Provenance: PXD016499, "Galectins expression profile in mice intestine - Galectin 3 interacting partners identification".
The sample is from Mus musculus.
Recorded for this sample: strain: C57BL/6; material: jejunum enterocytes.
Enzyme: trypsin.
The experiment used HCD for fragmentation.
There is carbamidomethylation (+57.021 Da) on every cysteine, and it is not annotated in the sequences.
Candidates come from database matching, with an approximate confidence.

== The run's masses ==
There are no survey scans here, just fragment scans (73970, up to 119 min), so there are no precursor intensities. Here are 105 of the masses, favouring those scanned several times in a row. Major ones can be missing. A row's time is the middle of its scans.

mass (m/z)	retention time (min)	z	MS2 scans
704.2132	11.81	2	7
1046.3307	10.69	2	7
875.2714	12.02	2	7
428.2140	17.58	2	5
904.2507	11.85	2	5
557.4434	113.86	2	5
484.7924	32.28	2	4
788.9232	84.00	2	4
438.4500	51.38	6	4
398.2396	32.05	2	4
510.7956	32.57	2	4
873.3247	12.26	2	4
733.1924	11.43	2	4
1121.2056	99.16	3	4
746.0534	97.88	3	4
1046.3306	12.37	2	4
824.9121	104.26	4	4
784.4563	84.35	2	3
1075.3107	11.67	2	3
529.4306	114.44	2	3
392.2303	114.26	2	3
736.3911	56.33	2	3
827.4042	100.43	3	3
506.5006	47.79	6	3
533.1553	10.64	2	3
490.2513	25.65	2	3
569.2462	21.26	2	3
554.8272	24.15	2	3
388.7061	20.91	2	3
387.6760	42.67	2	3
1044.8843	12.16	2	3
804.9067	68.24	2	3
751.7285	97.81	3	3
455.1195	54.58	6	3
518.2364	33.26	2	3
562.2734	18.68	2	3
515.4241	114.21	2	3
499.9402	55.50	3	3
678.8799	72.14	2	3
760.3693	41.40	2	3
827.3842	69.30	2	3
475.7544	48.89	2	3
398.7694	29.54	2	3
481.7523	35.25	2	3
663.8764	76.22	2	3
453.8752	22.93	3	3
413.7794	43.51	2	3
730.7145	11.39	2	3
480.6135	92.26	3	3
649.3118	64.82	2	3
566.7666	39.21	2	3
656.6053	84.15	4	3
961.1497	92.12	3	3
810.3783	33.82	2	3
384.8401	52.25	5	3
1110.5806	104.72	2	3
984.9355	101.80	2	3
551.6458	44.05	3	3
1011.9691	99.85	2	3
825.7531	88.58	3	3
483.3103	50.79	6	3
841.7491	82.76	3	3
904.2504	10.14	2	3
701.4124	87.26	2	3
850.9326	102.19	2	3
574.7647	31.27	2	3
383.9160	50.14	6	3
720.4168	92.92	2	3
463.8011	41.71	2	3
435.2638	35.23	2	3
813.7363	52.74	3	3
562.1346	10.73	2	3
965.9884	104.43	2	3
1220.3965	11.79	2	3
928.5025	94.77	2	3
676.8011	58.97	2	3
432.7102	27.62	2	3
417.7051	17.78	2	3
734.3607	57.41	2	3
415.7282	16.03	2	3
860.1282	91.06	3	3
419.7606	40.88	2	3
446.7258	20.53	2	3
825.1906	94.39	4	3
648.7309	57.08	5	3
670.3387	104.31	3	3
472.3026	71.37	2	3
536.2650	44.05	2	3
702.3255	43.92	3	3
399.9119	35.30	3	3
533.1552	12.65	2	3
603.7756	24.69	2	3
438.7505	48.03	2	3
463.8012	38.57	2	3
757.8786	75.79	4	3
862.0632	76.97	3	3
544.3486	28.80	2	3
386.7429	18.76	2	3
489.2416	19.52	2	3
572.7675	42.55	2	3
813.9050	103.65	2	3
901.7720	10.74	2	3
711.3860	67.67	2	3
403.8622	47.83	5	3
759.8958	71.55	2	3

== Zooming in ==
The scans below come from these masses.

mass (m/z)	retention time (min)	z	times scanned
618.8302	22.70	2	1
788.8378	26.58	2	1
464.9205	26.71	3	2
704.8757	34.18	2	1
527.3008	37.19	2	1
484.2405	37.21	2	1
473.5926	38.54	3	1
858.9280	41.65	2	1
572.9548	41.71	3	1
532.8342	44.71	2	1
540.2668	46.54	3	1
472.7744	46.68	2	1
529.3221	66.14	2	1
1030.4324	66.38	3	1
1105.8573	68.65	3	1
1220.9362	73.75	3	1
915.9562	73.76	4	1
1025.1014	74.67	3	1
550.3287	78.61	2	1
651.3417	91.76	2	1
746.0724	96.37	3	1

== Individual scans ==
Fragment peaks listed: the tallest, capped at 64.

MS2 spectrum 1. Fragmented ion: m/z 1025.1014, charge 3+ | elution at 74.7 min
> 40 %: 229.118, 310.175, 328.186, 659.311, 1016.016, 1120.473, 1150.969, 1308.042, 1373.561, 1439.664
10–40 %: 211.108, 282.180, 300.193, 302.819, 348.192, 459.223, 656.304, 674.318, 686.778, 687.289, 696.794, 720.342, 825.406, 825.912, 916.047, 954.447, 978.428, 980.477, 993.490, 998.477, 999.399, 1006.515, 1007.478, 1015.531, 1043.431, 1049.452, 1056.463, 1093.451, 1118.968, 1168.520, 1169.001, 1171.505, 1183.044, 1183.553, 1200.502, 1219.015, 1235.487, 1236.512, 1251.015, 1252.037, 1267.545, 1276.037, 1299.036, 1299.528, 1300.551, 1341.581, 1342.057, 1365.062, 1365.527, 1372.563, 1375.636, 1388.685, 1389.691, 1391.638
Peak labels: y_5 (659.31); y_8 +QM[+15.9949]D (1049.45); y_9 +A (1120.47); y_10 +D (1235.49); y_11 +H (1372.56); y_11^2 (686.78); y_16^2 (999.40); y_18^2 +TS (1093.45); y_19^2 +D (1150.97); y_20^2 +V (1200.50); y_21^2 +T (1251.02); y_22^2 +N (1308.04); y_23^2 +M (1373.56); y_23^3 (916.05); b_2 +[+42.0106]-VS (229.12); b_3 +V (328.19); b_4 +M (459.22); b_6 +NT (674.32); y_10-CH4SO (1171.51); y_19-CH4SO^2 (1118.97); y_21-CH4SO^2 (1219.02); y_22-CH4SO^2 (1276.04); y_22-H2O^2 (1299.04); y_22-NH3^2 (1299.53); y_23-NH3^2 (1365.06); b_2-H2O (211.11); b_3-H2O (310.18); b_6-H2O (656.30); a_3 (300.19)
Top candidate: [+42.0106]-VSVMNTVDTSHEDMIHDAQM[+15.9949]DYYGTR, probability 0.99

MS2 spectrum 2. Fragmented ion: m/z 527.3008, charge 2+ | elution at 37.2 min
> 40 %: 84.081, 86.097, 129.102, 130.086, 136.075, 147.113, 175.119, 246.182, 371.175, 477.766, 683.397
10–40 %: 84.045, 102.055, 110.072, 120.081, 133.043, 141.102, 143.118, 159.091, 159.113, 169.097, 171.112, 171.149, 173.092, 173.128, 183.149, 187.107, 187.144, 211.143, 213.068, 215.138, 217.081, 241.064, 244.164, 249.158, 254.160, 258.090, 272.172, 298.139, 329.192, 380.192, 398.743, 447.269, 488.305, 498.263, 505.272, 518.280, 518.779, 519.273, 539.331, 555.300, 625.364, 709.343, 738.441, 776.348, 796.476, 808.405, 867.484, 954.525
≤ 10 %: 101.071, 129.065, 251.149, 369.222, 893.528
Peak labels: y_1 +K (147.11); y_2 +V (246.18); y_4 +LE (488.31); y_5 +H (625.36); y_6 +L (738.44); y_7 +E (867.48); y_8 +S (954.53); y_8^2 (477.77); b_2 +VS (187.11); b_7 (808.41); y_1-H2O (129.10); y_1-NH3 (130.09); b_2-H2O (169.10); b_3-H2O (298.14); a_2 (159.11); prec-NH3^2 (518.78); internal ELH (380.19); imm E-H2O (84.05); imm K-NH3 (84.08); imm L/I (86.10); imm E (102.06); imm H (110.07)
Top candidate: VSELHLEVK, probability 0.99

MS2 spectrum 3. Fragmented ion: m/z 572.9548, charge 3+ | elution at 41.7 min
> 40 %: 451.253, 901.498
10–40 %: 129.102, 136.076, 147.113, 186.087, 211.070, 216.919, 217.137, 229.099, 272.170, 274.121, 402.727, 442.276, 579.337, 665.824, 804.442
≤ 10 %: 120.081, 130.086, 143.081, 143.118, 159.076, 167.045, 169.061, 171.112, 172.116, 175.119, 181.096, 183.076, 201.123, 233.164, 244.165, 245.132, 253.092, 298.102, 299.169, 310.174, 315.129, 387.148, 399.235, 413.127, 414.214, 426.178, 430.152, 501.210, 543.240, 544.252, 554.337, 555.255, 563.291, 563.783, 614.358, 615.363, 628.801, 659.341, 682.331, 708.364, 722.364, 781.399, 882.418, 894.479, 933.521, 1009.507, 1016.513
Peak labels: y_1 +R (175.12); y_2 +P (272.17); y_4 +GL (442.28); y_5 +H (579.34); y_7 +PQ (804.44); y_7^2 (402.73); y_8 +P (901.50); y_8^2 (451.25); y_9 +D (1016.51); y_12^2 +GQE (665.82); y_13^2 +L (722.36); b_2 +AA (143.08); b_3 +M (274.12); y_11-NH3^2 (628.80); b_6-NH3 (555.26); internal LG-CO (143.12); internal LG (171.11); internal GQ (186.09); internal ML-CO (217.14); internal ML (245.13); internal LGQ (299.17); internal GQE (315.13)
Top candidate: AAMLGQEDPPQHGLPR, probability 0.99
Apparently also in the isolation window: HDLVMNVYR, 2+, precursor 573.79. Ions: b_2 (253.09); y_5 (682.33); y_6 (781.40); y_7 (894.48); y_8 (1009.51)

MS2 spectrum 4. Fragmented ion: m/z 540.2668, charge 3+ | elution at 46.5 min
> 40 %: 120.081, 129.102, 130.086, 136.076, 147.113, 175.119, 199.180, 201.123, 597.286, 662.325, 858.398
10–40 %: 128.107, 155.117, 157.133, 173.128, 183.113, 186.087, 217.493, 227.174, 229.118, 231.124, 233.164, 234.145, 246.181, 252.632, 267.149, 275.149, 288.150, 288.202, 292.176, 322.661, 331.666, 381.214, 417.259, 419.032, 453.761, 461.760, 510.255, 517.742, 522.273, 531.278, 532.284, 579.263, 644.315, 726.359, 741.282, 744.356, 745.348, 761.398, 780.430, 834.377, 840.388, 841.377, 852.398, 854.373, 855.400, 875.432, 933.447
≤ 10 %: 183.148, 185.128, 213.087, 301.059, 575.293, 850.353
Peak labels: y_1 +K (147.11); y_2 +S (234.15); y_3 +F (381.21); y_4 +E (510.26); y_5 +S (597.29); y_6 +F (744.36); y_7 +N (858.40); b_1 +[+26.0157]-K (155.12); b_2 +H (292.18); b_4^2 +PD (252.63); b_5 +A (575.29); b_5^2 (288.15); b_6 +S (662.33); b_6^2 (331.67); b_7 +V (761.40); b_8 +N (875.43); y_1-H2O (129.10); y_1-NH3 (130.09); y_7-H2O (840.39); y_7-NH3 (841.38); b_2-NH3 (275.15); b_6-H2O (644.32); b_6-H2O^2 (322.66); internal PD (213.09); imm F (120.08)
Top candidate: [+26.0157]-KHPDASVNFSEFSK, probability 0.90

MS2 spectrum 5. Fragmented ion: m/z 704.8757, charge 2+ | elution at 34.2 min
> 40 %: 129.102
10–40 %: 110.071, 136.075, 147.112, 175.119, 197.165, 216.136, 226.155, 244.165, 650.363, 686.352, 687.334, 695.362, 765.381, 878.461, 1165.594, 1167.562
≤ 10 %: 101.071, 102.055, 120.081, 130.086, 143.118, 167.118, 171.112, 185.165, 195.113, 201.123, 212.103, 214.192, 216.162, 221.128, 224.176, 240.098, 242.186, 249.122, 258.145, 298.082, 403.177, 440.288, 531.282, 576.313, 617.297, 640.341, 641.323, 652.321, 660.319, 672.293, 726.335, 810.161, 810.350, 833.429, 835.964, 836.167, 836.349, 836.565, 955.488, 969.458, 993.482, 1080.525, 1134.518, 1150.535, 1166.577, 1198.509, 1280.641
Peak labels: y_1 +K (147.11); y_2 +P (244.17); y_4 +PV (440.29); y_6 +GH[+15.9949] (650.36); y_7 +D (765.38); y_8 +L (878.46); y_9 +D (993.48); y_10 +S (1080.53); y_11 +S (1167.56); y_12 +I (1280.64); b_2 +KI (242.19); b_5 +SSD (531.28); b_9 (969.46); b_11 +PV (1165.59); y_1-H2O (129.10); y_1-NH3 (130.09); y_2-H2O (226.16); y_5-NH3 (576.31); y_11-NH3 (1150.54); b_2-H2O (224.18); a_2 (214.19); imm H (110.07)
Top candidate: KISSDLDGH[+15.9949]PVPK, probability 0.75

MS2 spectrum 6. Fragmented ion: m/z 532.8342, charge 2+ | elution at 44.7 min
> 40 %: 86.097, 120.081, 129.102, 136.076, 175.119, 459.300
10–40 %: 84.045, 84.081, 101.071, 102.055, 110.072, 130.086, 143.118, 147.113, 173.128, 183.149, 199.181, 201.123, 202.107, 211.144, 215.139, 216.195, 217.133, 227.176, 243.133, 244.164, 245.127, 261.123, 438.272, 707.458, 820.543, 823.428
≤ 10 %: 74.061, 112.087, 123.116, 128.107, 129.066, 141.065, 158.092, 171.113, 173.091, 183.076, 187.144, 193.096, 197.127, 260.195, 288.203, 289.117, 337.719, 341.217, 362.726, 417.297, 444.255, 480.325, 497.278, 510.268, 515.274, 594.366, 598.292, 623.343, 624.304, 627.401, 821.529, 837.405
Peak labels: y_1 +K (147.11); y_2 +P (244.16); y_3 +P (341.22); y_4 +P (438.27); y_5 +R (594.37); y_6 +L (707.46); y_7 +L (820.54); y_8^2 +P (459.30); b_2 +FP (245.13); b_5 +LLR (627.40); b_6^2 +P (362.73); y_1-H2O (129.10); y_1-NH3 (130.09); a_2 (217.13); internal PLLR (480.33); imm K-NH3 (84.08); imm L/I (86.10); imm R-NH3 (112.09); imm F (120.08)
Top candidate: FPLLRPPPK, probability 0.99

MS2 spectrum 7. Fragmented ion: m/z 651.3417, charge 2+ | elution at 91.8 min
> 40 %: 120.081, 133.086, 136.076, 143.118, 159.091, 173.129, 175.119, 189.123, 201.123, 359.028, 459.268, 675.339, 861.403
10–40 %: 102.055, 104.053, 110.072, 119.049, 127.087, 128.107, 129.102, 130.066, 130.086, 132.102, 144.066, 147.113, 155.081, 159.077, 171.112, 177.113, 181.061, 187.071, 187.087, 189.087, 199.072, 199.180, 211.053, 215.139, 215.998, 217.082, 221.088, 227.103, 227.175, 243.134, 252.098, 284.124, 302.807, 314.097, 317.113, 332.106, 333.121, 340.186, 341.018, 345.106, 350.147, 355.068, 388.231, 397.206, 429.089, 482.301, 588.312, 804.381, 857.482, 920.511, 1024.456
Peak labels: y_1 +I (132.10); y_2 +G (189.12); y_8 (857.48); b_2 +DT (217.08); b_3 +D (332.11); y_2-H2O (171.11); b_2-H2O (199.07); b_3-H2O (314.10); a_2 (189.09); imm H (110.07); imm F (120.08)
Top candidate: DTDIAVHTFLGI, probability 0.65

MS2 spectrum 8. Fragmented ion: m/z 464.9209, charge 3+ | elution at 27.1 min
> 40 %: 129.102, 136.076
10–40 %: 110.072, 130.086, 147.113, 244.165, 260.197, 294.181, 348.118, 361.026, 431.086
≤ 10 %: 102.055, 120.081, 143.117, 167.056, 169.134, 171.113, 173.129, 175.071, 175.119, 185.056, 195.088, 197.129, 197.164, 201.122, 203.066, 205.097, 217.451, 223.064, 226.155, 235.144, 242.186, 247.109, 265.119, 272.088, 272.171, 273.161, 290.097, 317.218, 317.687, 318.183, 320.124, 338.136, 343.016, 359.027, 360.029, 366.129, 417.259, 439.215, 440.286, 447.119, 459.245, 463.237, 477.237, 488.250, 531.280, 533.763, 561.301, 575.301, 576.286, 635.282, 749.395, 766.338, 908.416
Peak labels: y_1 +K (147.11); y_2 +P (244.17); y_4 +PV (440.29); y_6^2 +GH (317.69); y_7 +D (749.40); y_11^2 (576.29); b_2 +KI (242.19); b_5 +SSD (531.28); b_9^2 (477.24); b_11^2 +PV (575.30); y_1-H2O (129.10); y_1-NH3 (130.09); y_2-H2O (226.16); prec-NH3^3 (459.25); internal SSD-H2O (272.09); internal SSD (290.10); internal PVP (294.18); imm H (110.07)
Top candidate: KISSDLDGHPVPK, probability 0.99

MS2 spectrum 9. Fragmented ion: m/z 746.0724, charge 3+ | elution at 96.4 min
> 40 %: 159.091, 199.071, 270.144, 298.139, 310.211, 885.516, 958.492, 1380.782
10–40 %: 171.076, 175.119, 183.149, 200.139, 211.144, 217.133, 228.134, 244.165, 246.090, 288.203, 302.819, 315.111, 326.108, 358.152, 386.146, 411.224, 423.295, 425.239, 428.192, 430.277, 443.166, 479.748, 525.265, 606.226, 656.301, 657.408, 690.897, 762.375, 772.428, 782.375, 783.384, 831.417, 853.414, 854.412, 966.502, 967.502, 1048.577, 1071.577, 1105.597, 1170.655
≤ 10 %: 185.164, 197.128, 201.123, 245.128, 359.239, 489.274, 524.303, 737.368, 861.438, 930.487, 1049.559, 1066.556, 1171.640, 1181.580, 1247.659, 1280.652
Peak labels: y_1 +R (175.12); y_4 +DKA (489.27); y_7 +SAD (762.38); y_8 +V (861.44); y_9 +P (958.49); y_9^2 (479.75); y_10 +L (1071.58); y_11 +V (1170.66); y_13 +PI (1380.78); y_13^2 (690.90); b_2 +[+26.0157]-DG (199.07); b_3 +V (298.14); b_4 +I (411.22); b_5 +N (525.27); b_6 +M (656.30); b_10 (1066.56); a_2 (171.08); a_3 (270.14); internal IP-CO (183.15); internal PV (197.13); internal KA (200.14); internal SI (201.12); internal IP (211.14); internal IN (228.13); internal NM (246.09); internal PIV (310.21); internal IPIV (423.30)
Top candidate: [+26.0157]-DGVINMSIPIVLPVSADDKAR, probability 0.90

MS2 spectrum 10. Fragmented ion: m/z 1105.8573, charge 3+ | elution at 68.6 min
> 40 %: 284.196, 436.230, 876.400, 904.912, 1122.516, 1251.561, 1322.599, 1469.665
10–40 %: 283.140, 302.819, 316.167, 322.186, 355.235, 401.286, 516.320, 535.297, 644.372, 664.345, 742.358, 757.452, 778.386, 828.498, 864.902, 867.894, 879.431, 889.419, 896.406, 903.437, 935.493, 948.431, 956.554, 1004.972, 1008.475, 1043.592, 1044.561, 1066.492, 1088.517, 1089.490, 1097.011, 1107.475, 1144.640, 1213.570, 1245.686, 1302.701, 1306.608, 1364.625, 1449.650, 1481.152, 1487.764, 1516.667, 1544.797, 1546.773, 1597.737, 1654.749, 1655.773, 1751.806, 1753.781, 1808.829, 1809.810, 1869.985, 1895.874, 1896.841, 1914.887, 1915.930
Peak labels: y_3 +IIR (401.29); y_4 +D (516.32); y_5 +Q (644.37); y_6 +I (757.45); y_7 +A (828.50); y_8 +Q (956.55); y_9 +S (1043.59); y_10 +T (1144.64); y_11 +T (1245.69); y_12 +G (1302.70); y_14 +GQ (1487.76); y_15 +G (1544.80); y_18 +PDI (1869.99); y_18^2 (935.49); y_24^2 (1306.61); y_27^2 +SM[+15.9949]D (1481.15); y_28^2 +A (1516.67); b_3 +AVL (284.20); b_4 +A (355.24); b_16-H2O (1753.78); b_28-NH3^2 (1449.65)
Top candidate: AVLASM[+15.9949]DNENM[+15.9949]HTPDIGGQGTTSQAIQDIIR, probability 0.99

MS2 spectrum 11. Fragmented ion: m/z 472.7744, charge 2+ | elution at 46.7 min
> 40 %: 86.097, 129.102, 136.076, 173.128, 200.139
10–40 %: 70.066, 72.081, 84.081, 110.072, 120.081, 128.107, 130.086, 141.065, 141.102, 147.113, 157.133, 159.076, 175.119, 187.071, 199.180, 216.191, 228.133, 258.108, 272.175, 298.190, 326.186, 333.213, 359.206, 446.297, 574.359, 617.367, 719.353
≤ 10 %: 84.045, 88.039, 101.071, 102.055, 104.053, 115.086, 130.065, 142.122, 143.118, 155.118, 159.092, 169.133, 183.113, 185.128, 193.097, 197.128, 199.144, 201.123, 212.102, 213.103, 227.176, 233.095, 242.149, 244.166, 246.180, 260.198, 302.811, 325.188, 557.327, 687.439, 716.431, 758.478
Peak labels: y_1 +K (147.11); y_2 +V (246.18); y_3 +S (333.21); y_4 +L (446.30); y_5 +Q (574.36); y_6 +L (687.44); y_7 +A (758.48); b_2 +AD (187.07); b_3 +A (258.11); y_1-H2O (129.10); y_1-NH3 (130.09); y_5-NH3 (557.33); a_2 (159.08); imm V (72.08); imm Q-NH3 (84.05); imm K-NH3 (84.08); imm L/I (86.10); imm D (88.04); imm Q (101.07)
Top candidate: ADALQLSVK, probability 0.99

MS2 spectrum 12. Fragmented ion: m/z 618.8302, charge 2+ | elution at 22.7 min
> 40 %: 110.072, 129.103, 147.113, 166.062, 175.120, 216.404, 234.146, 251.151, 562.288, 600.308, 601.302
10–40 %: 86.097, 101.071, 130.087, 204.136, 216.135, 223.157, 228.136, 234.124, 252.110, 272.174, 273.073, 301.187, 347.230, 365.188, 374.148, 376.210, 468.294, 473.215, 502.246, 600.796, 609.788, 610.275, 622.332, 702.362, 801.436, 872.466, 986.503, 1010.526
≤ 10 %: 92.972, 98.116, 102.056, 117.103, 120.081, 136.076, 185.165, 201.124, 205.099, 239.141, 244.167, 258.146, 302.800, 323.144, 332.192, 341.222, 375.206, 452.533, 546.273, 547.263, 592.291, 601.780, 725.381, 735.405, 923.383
Peak labels: y_1 +K (147.11); y_2 +S (234.15); y_4 +HM (502.25); y_5 +V (601.30); y_6 +T (702.36); y_7 +V (801.44); y_9 +NA (986.50); y_10^2 +H (562.29); b_2 +IH (251.15); b_3 +N (365.19); b_7 (735.41); b_8 +H (872.47); y_1-H2O (129.10); y_1-NH3 (130.09); y_2-H2O (216.14); a_2 (223.16); internal VT (201.12); internal HN (252.11); internal HNA (323.14); imm L/I (86.10); imm H (110.07)
Top candidate: IHNAVTVHMSK, probability 0.99

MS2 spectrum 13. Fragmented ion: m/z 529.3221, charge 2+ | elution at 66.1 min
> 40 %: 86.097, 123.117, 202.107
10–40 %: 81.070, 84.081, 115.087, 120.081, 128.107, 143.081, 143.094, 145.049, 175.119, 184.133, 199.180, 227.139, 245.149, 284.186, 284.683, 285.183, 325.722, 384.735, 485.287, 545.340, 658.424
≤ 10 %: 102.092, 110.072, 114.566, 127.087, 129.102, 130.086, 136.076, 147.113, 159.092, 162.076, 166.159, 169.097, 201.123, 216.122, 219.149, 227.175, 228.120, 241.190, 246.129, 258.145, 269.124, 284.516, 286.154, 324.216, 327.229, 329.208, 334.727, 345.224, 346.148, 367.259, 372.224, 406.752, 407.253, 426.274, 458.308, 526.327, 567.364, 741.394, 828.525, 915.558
Peak labels: y_1 +R (175.12); y_3 +GL (345.22); y_4 +I (458.31); y_5 +S (545.34); y_6 +L (658.42); y_8 +GL (828.53); y_9 +S (915.56); b_2 +AA (143.08); y_10-NH3^2 (485.29); b_4-H2O (269.12); a_2 (115.09); internal SGL (258.15); imm L/I (86.10)
Top candidate: AASGLLSIGLR, probability 0.99

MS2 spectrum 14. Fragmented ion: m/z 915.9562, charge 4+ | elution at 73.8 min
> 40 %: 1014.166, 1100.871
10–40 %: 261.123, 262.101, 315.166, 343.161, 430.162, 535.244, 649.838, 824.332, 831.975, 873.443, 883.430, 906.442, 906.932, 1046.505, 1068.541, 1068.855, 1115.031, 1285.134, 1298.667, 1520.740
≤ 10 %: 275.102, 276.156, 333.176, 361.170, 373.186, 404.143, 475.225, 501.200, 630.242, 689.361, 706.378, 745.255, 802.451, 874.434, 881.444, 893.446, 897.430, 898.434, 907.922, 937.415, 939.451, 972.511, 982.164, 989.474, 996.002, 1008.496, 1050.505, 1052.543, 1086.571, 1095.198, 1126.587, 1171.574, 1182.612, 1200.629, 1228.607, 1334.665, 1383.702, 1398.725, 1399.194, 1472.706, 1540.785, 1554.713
Peak labels: y_5 (535.24); y_8 +SSD (824.33); y_9 +L (937.42); y_10 +L (1050.51); y_16^2 (881.44); y_18^2 +SE (989.47); y_19^2 +N (1046.51); y_20^2 +H (1115.03); y_21^2 +L (1171.57); y_23^2 +NL (1285.13); y_24^2 +V (1334.67); y_27^2 +PFQ (1520.74); y_27^3 (1014.17); y_28^3 +Y (1068.54); y_29^3 +P (1100.87); b_3 +SSS (262.10); b_4 +V (361.17); b_4-H2O (343.16); a_4 (333.18); internal PY (261.12); internal PFQ (373.19)
Top candidate: SSSVPYPFQVNLLHNSEGRQEQILLSSDSASDR, probability 0.90

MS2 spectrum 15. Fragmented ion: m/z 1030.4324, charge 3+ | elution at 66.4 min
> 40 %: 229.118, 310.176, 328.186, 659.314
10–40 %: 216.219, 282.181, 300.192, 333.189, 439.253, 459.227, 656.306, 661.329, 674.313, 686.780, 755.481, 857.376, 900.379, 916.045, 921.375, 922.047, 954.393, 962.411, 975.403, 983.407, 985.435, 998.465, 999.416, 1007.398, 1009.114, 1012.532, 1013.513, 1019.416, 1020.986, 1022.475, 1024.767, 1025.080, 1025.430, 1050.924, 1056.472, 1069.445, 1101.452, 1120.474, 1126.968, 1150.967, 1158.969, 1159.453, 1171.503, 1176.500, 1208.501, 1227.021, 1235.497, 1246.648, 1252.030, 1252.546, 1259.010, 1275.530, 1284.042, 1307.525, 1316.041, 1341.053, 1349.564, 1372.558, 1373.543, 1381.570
Relative to scan 1, the neutral mass is about 15.99 Da heavier. Shared peaks include scan 1's b_3, b_4, b_6, y_5, y_9, y_10, y_11 and y_11^2. Shifted by that mass, divided by the ion's charge: that scan's y_16^2 to 1007.40, y_18^2 to 1101.45, y_19^2 to 1158.97, y_20^2 to 1208.50, y_21^2 to 1259.01.
Peak labels: y_3 +GTR (333.19); y_5 +YY (659.31); y_7 +M[+15.9949]D (921.38); y_9 +AQ (1120.47); y_10 +D (1235.50); y_11 +H (1372.56); y_11^2 (686.78); y_16^2 (1007.40); y_17^2 +S (1050.92); y_18^2 +T (1101.45); y_19^2 +D (1158.97); y_20^2 +V (1208.50); y_21^2 +T (1259.01); y_22^2 +N (1316.04); y_23^2 +M (1381.57); y_24^3 +V (954.39); y_25^3 +S (983.41); b_2 +[+42.0106]-VS (229.12); b_3 +V (328.19); b_4 +M (459.23); b_6 +NT (674.31); y_7-CH4SO (857.38); y_8-CH4SO (985.44); y_9-CH4SO (1056.47); y_10-CH4SO (1171.50); y_16-CH4SO^2 (975.40); y_18-CH4SO^2 (1069.45); y_19-CH4SO^2 (1126.97); y_20-CH4SO^2 (1176.50); y_21-CH4SO^2 (1227.02); y_22-CH4SO^2 (1284.04); y_22-NH3^2 (1307.53); y_23-CH4SO^2 (1349.56); b_3-H2O (310.18); b_6-H2O (656.31); a_3 (300.19); prec-NH3^3 (1024.77)
Top candidate: [+42.0106]-VSVMNTVDTSHEDM[+15.9949]IHDAQM[+15.9949]DYYGTR, probability 0.99

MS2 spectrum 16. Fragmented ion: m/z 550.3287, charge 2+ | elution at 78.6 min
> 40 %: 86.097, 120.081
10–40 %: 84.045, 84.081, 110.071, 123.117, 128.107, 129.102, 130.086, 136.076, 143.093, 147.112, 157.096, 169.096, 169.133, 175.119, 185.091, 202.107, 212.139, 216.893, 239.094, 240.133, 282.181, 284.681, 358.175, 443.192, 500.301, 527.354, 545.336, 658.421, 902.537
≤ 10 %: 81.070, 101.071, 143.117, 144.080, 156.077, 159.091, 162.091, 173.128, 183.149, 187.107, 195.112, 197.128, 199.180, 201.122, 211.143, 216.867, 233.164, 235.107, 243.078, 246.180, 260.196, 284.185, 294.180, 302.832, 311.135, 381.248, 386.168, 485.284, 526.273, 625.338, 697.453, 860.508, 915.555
Peak labels: y_1 +R (175.12); y_5 (545.34); y_6 +L (658.42); y_9 +SGL (915.56); b_2 +[+42.0106]-AA (185.09); y_10-NH3^2 (485.28); b_4-H2O (311.14); a_2 (157.10); imm L/I (86.10)
Top candidate: [+42.0106]-AASGLLSIGLR, probability 0.40

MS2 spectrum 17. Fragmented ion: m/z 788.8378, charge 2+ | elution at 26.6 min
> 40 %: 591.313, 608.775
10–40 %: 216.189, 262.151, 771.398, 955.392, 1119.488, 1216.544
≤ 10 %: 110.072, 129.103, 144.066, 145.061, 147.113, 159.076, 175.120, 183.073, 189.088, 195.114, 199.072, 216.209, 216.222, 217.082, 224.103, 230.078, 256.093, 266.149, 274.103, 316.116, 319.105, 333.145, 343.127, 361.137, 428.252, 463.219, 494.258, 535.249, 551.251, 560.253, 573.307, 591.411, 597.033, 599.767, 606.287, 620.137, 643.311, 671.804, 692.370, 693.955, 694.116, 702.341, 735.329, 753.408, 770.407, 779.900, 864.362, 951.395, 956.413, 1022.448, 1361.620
Peak labels: y_1 +R (175.12); y_2 +S (262.15); y_5 +TGD (535.25); y_6 +A (606.29); y_7 +E (735.33); y_8 +E (864.36); y_9 +S (951.40); y_10 +A (1022.45); y_11 +P (1119.49); y_11^2 (560.25); y_12 +P (1216.54); y_12^2 (608.78); b_2 +DT (217.08); b_3 +G (274.10); b_4 +S (361.14); y_11-H2O^2 (551.25); y_12-H2O^2 (599.77); y_14-H2O^2 (671.80); b_2-H2O (199.07); b_3-H2O (256.09); b_4-H2O (343.13); a_2 (189.09); internal GS (145.06); internal TG (159.08); internal PP (195.11); internal PPA (266.15)
Top candidate: DTGSPPASEEATGDSR, probability 0.99

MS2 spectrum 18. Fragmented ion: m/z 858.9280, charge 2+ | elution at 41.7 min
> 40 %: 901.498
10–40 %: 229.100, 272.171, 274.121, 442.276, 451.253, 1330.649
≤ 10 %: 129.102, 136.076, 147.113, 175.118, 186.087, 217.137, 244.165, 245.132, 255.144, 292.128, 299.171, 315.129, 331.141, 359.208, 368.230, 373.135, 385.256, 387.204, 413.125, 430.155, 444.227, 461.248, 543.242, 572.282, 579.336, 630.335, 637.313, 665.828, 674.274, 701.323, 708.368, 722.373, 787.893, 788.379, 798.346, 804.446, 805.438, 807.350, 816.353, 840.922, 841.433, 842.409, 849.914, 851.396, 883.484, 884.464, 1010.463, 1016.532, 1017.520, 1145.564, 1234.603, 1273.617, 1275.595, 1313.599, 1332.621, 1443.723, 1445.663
Same neutral mass as scan 3, at another charge and at about the same time. Recurring here: that scan's y_4, y_5, y_7, y_8, y_8^2, y_9, y_12^2 and y_13^2.
Peak labels: y_1 +R (175.12); y_2 +P (272.17); y_3 +L (385.26); y_4 +G (442.28); y_5 +H (579.34); y_7 +PQ (804.45); y_8 +P (901.50); y_8^2 (451.25); y_9 +D (1016.53); y_10 +E (1145.56); y_11 +Q (1273.62); y_11^2 (637.31); y_12 +G (1330.65); y_12^2 (665.83); y_13 +L (1443.72); y_13^2 (722.37); y_14^2 +M (787.89); b_3 +AAM (274.12); b_4 +L (387.20); b_5 +G (444.23); b_6 +Q (572.28); b_7 +E (701.32); b_8 +D (816.35); b_10 +PP (1010.46); b_12 +QH (1275.60); b_14 +GL (1445.66); y_2-NH3 (255.14); y_3-NH3 (368.23); y_8-NH3 (884.46); y_12-NH3 (1313.60); b_8-H2O (798.35); a_4 (359.21); prec-H2O^2 (849.91); internal GQ (186.09); internal ML-CO (217.14); internal ML (245.13); internal LGQ (299.17); internal GQE (315.13); internal QED (373.14); internal GQED (430.16); internal PPQHGL (630.34)
Top candidate: AAMLGQEDPPQHGLPR, probability 0.99

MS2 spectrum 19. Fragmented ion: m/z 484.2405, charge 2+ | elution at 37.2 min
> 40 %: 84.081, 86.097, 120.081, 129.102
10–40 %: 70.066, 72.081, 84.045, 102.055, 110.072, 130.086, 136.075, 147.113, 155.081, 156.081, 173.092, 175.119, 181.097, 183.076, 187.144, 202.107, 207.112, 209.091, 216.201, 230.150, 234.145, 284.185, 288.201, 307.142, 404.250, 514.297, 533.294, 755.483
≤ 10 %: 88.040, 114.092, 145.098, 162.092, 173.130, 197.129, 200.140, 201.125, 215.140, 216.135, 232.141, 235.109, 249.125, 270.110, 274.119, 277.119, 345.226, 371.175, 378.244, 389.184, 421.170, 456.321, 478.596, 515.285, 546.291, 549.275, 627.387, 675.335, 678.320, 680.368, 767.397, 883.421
Peak labels: y_1 +K (147.11); y_2 +S (234.15); y_4 +GI (404.25); y_5 +E (533.29); y_6 +F (680.37); y_7 +S (767.40); y_1-H2O (129.10); y_1-NH3 (130.09); y_2-H2O (216.14); y_5-H2O (515.29); b_2-H2O (183.08); b_3-H2O (270.11); a_1 (102.06); a_2 (173.09); internal SFEG (421.17); imm E-H2O (84.05); imm K-NH3 (84.08); imm L/I (86.10); imm F (120.08)
Top candidate: EASFEGISK, probability 0.99

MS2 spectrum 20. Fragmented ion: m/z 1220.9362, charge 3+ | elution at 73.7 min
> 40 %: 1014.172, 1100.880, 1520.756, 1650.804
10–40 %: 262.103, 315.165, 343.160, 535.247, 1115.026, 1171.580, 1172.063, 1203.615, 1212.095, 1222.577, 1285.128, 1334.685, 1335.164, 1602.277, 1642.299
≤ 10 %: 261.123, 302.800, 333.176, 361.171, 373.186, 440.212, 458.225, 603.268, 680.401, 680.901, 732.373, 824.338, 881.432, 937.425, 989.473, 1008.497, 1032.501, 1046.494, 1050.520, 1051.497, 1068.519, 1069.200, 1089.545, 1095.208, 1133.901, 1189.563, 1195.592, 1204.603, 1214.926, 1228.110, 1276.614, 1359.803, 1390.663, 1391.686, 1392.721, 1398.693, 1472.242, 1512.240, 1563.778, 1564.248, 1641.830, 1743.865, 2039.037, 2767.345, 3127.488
Same neutral mass as scan 14, at another charge and at about the same time. Shared peaks include that scan's y_16^2, y_18^2, y_19^2, y_20^2, y_21^2, y_23^2, y_24^2 and y_27^2.
Peak labels: y_5 (535.25); y_8 +SSD (824.34); y_9 +L (937.43); y_10 +L (1050.52); y_16^2 (881.43); y_18^2 +SE (989.47); y_19^2 +N (1046.49); y_20^2 +H (1115.03); y_21^2 +L (1171.58); y_22^2 +L (1228.11); y_23^2 +N (1285.13); y_24^2 +V (1334.69); y_25^2 +Q (1398.69); y_26^2 +F (1472.24); y_27^2 +P (1520.76); y_28^2 +Y (1602.28); y_29^2 +P (1650.80); y_30^3 +V (1133.90); b_3 +SSS (262.10); b_4 +V (361.17); b_5 +P (458.23); b_28^2 (1563.78); b_32^2 (1743.87); y_10-H2O (1032.50); y_23-NH3^2 (1276.61); y_27-NH3^2 (1512.24); y_29-H2O^2 (1641.83); y_29-NH3^2 (1642.30); b_4-H2O (343.16); b_5-H2O (440.21); b_6-H2O (603.27); b_11-NH3 (1189.56); a_4 (333.18); prec-H2O^3 (1214.93); internal PY (261.12); internal PFQ (373.19); internal PYPFQV (732.37)
Top candidate: SSSVPYPFQVNLLHNSEGRQEQILLSSDSASDR, probability 0.99

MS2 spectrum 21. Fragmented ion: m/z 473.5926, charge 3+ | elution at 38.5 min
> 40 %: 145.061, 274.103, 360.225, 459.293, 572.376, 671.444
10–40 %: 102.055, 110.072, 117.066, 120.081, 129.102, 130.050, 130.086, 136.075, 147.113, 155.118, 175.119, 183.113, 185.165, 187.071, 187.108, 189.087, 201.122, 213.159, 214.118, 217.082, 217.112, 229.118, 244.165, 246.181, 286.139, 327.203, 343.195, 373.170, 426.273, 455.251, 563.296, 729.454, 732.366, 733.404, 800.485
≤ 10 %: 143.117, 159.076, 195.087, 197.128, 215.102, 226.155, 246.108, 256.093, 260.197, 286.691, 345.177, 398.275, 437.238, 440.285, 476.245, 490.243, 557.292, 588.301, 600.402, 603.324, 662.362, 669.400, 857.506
Peak labels: y_1 +K (147.11); y_2 +P (244.17); y_4 +PV (440.29); b_1 +[+26.0157]-K (155.12); b_5 (557.29); b_9^2 (490.24); b_11^2 +PV (588.30); y_1-H2O (129.10); y_1-NH3 (130.09); y_2-H2O (226.16); y_7-NH3 (732.37); imm H (110.07)
Top candidate: [+26.0157]-KISSDLDGHPVPK, probability 0.30

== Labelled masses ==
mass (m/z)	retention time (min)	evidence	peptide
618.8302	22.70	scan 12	IHNAVTVHMSK
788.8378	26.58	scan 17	DTGSPPASEEATGDSR
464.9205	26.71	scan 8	KISSDLDGHPVPK
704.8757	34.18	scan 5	KISSDLDGH[+15.9949]PVPK (uncertain)
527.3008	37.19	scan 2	VSELHLEVK
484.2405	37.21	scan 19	EASFEGISK
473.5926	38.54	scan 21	[+26.0157]-KISSDLDGHPVPK (only a guess)
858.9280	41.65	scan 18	AAMLGQEDPPQHGLPR
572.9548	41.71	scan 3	AAMLGQEDPPQHGLPR
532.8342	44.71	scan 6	FPLLRPPPK
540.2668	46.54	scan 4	[+26.0157]-KHPDASVNFSEFSK
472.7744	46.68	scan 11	ADALQLSVK
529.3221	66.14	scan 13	AASGLLSIGLR
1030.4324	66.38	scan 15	[+42.0106]-VSVMNTVDTSHEDM[+15.9949]IHDAQM[+15.9949]DYYGTR
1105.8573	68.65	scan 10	AVLASM[+15.9949]DNENM[+15.9949]HTPDIGGQGTTSQAIQDIIR
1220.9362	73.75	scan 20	SSSVPYPFQVNLLHNSEGRQEQILLSSDSASDR
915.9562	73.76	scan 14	SSSVPYPFQVNLLHNSEGRQEQILLSSDSASDR
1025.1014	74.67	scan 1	[+42.0106]-VSVMNTVDTSHEDMIHDAQM[+15.9949]DYYGTR
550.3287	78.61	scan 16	[+42.0106]-AASGLLSIGLR (only a guess)
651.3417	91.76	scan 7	DTDIAVHTFLGI (uncertain)
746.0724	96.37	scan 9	[+26.0157]-DGVINMSIPIVLPVSADDKAR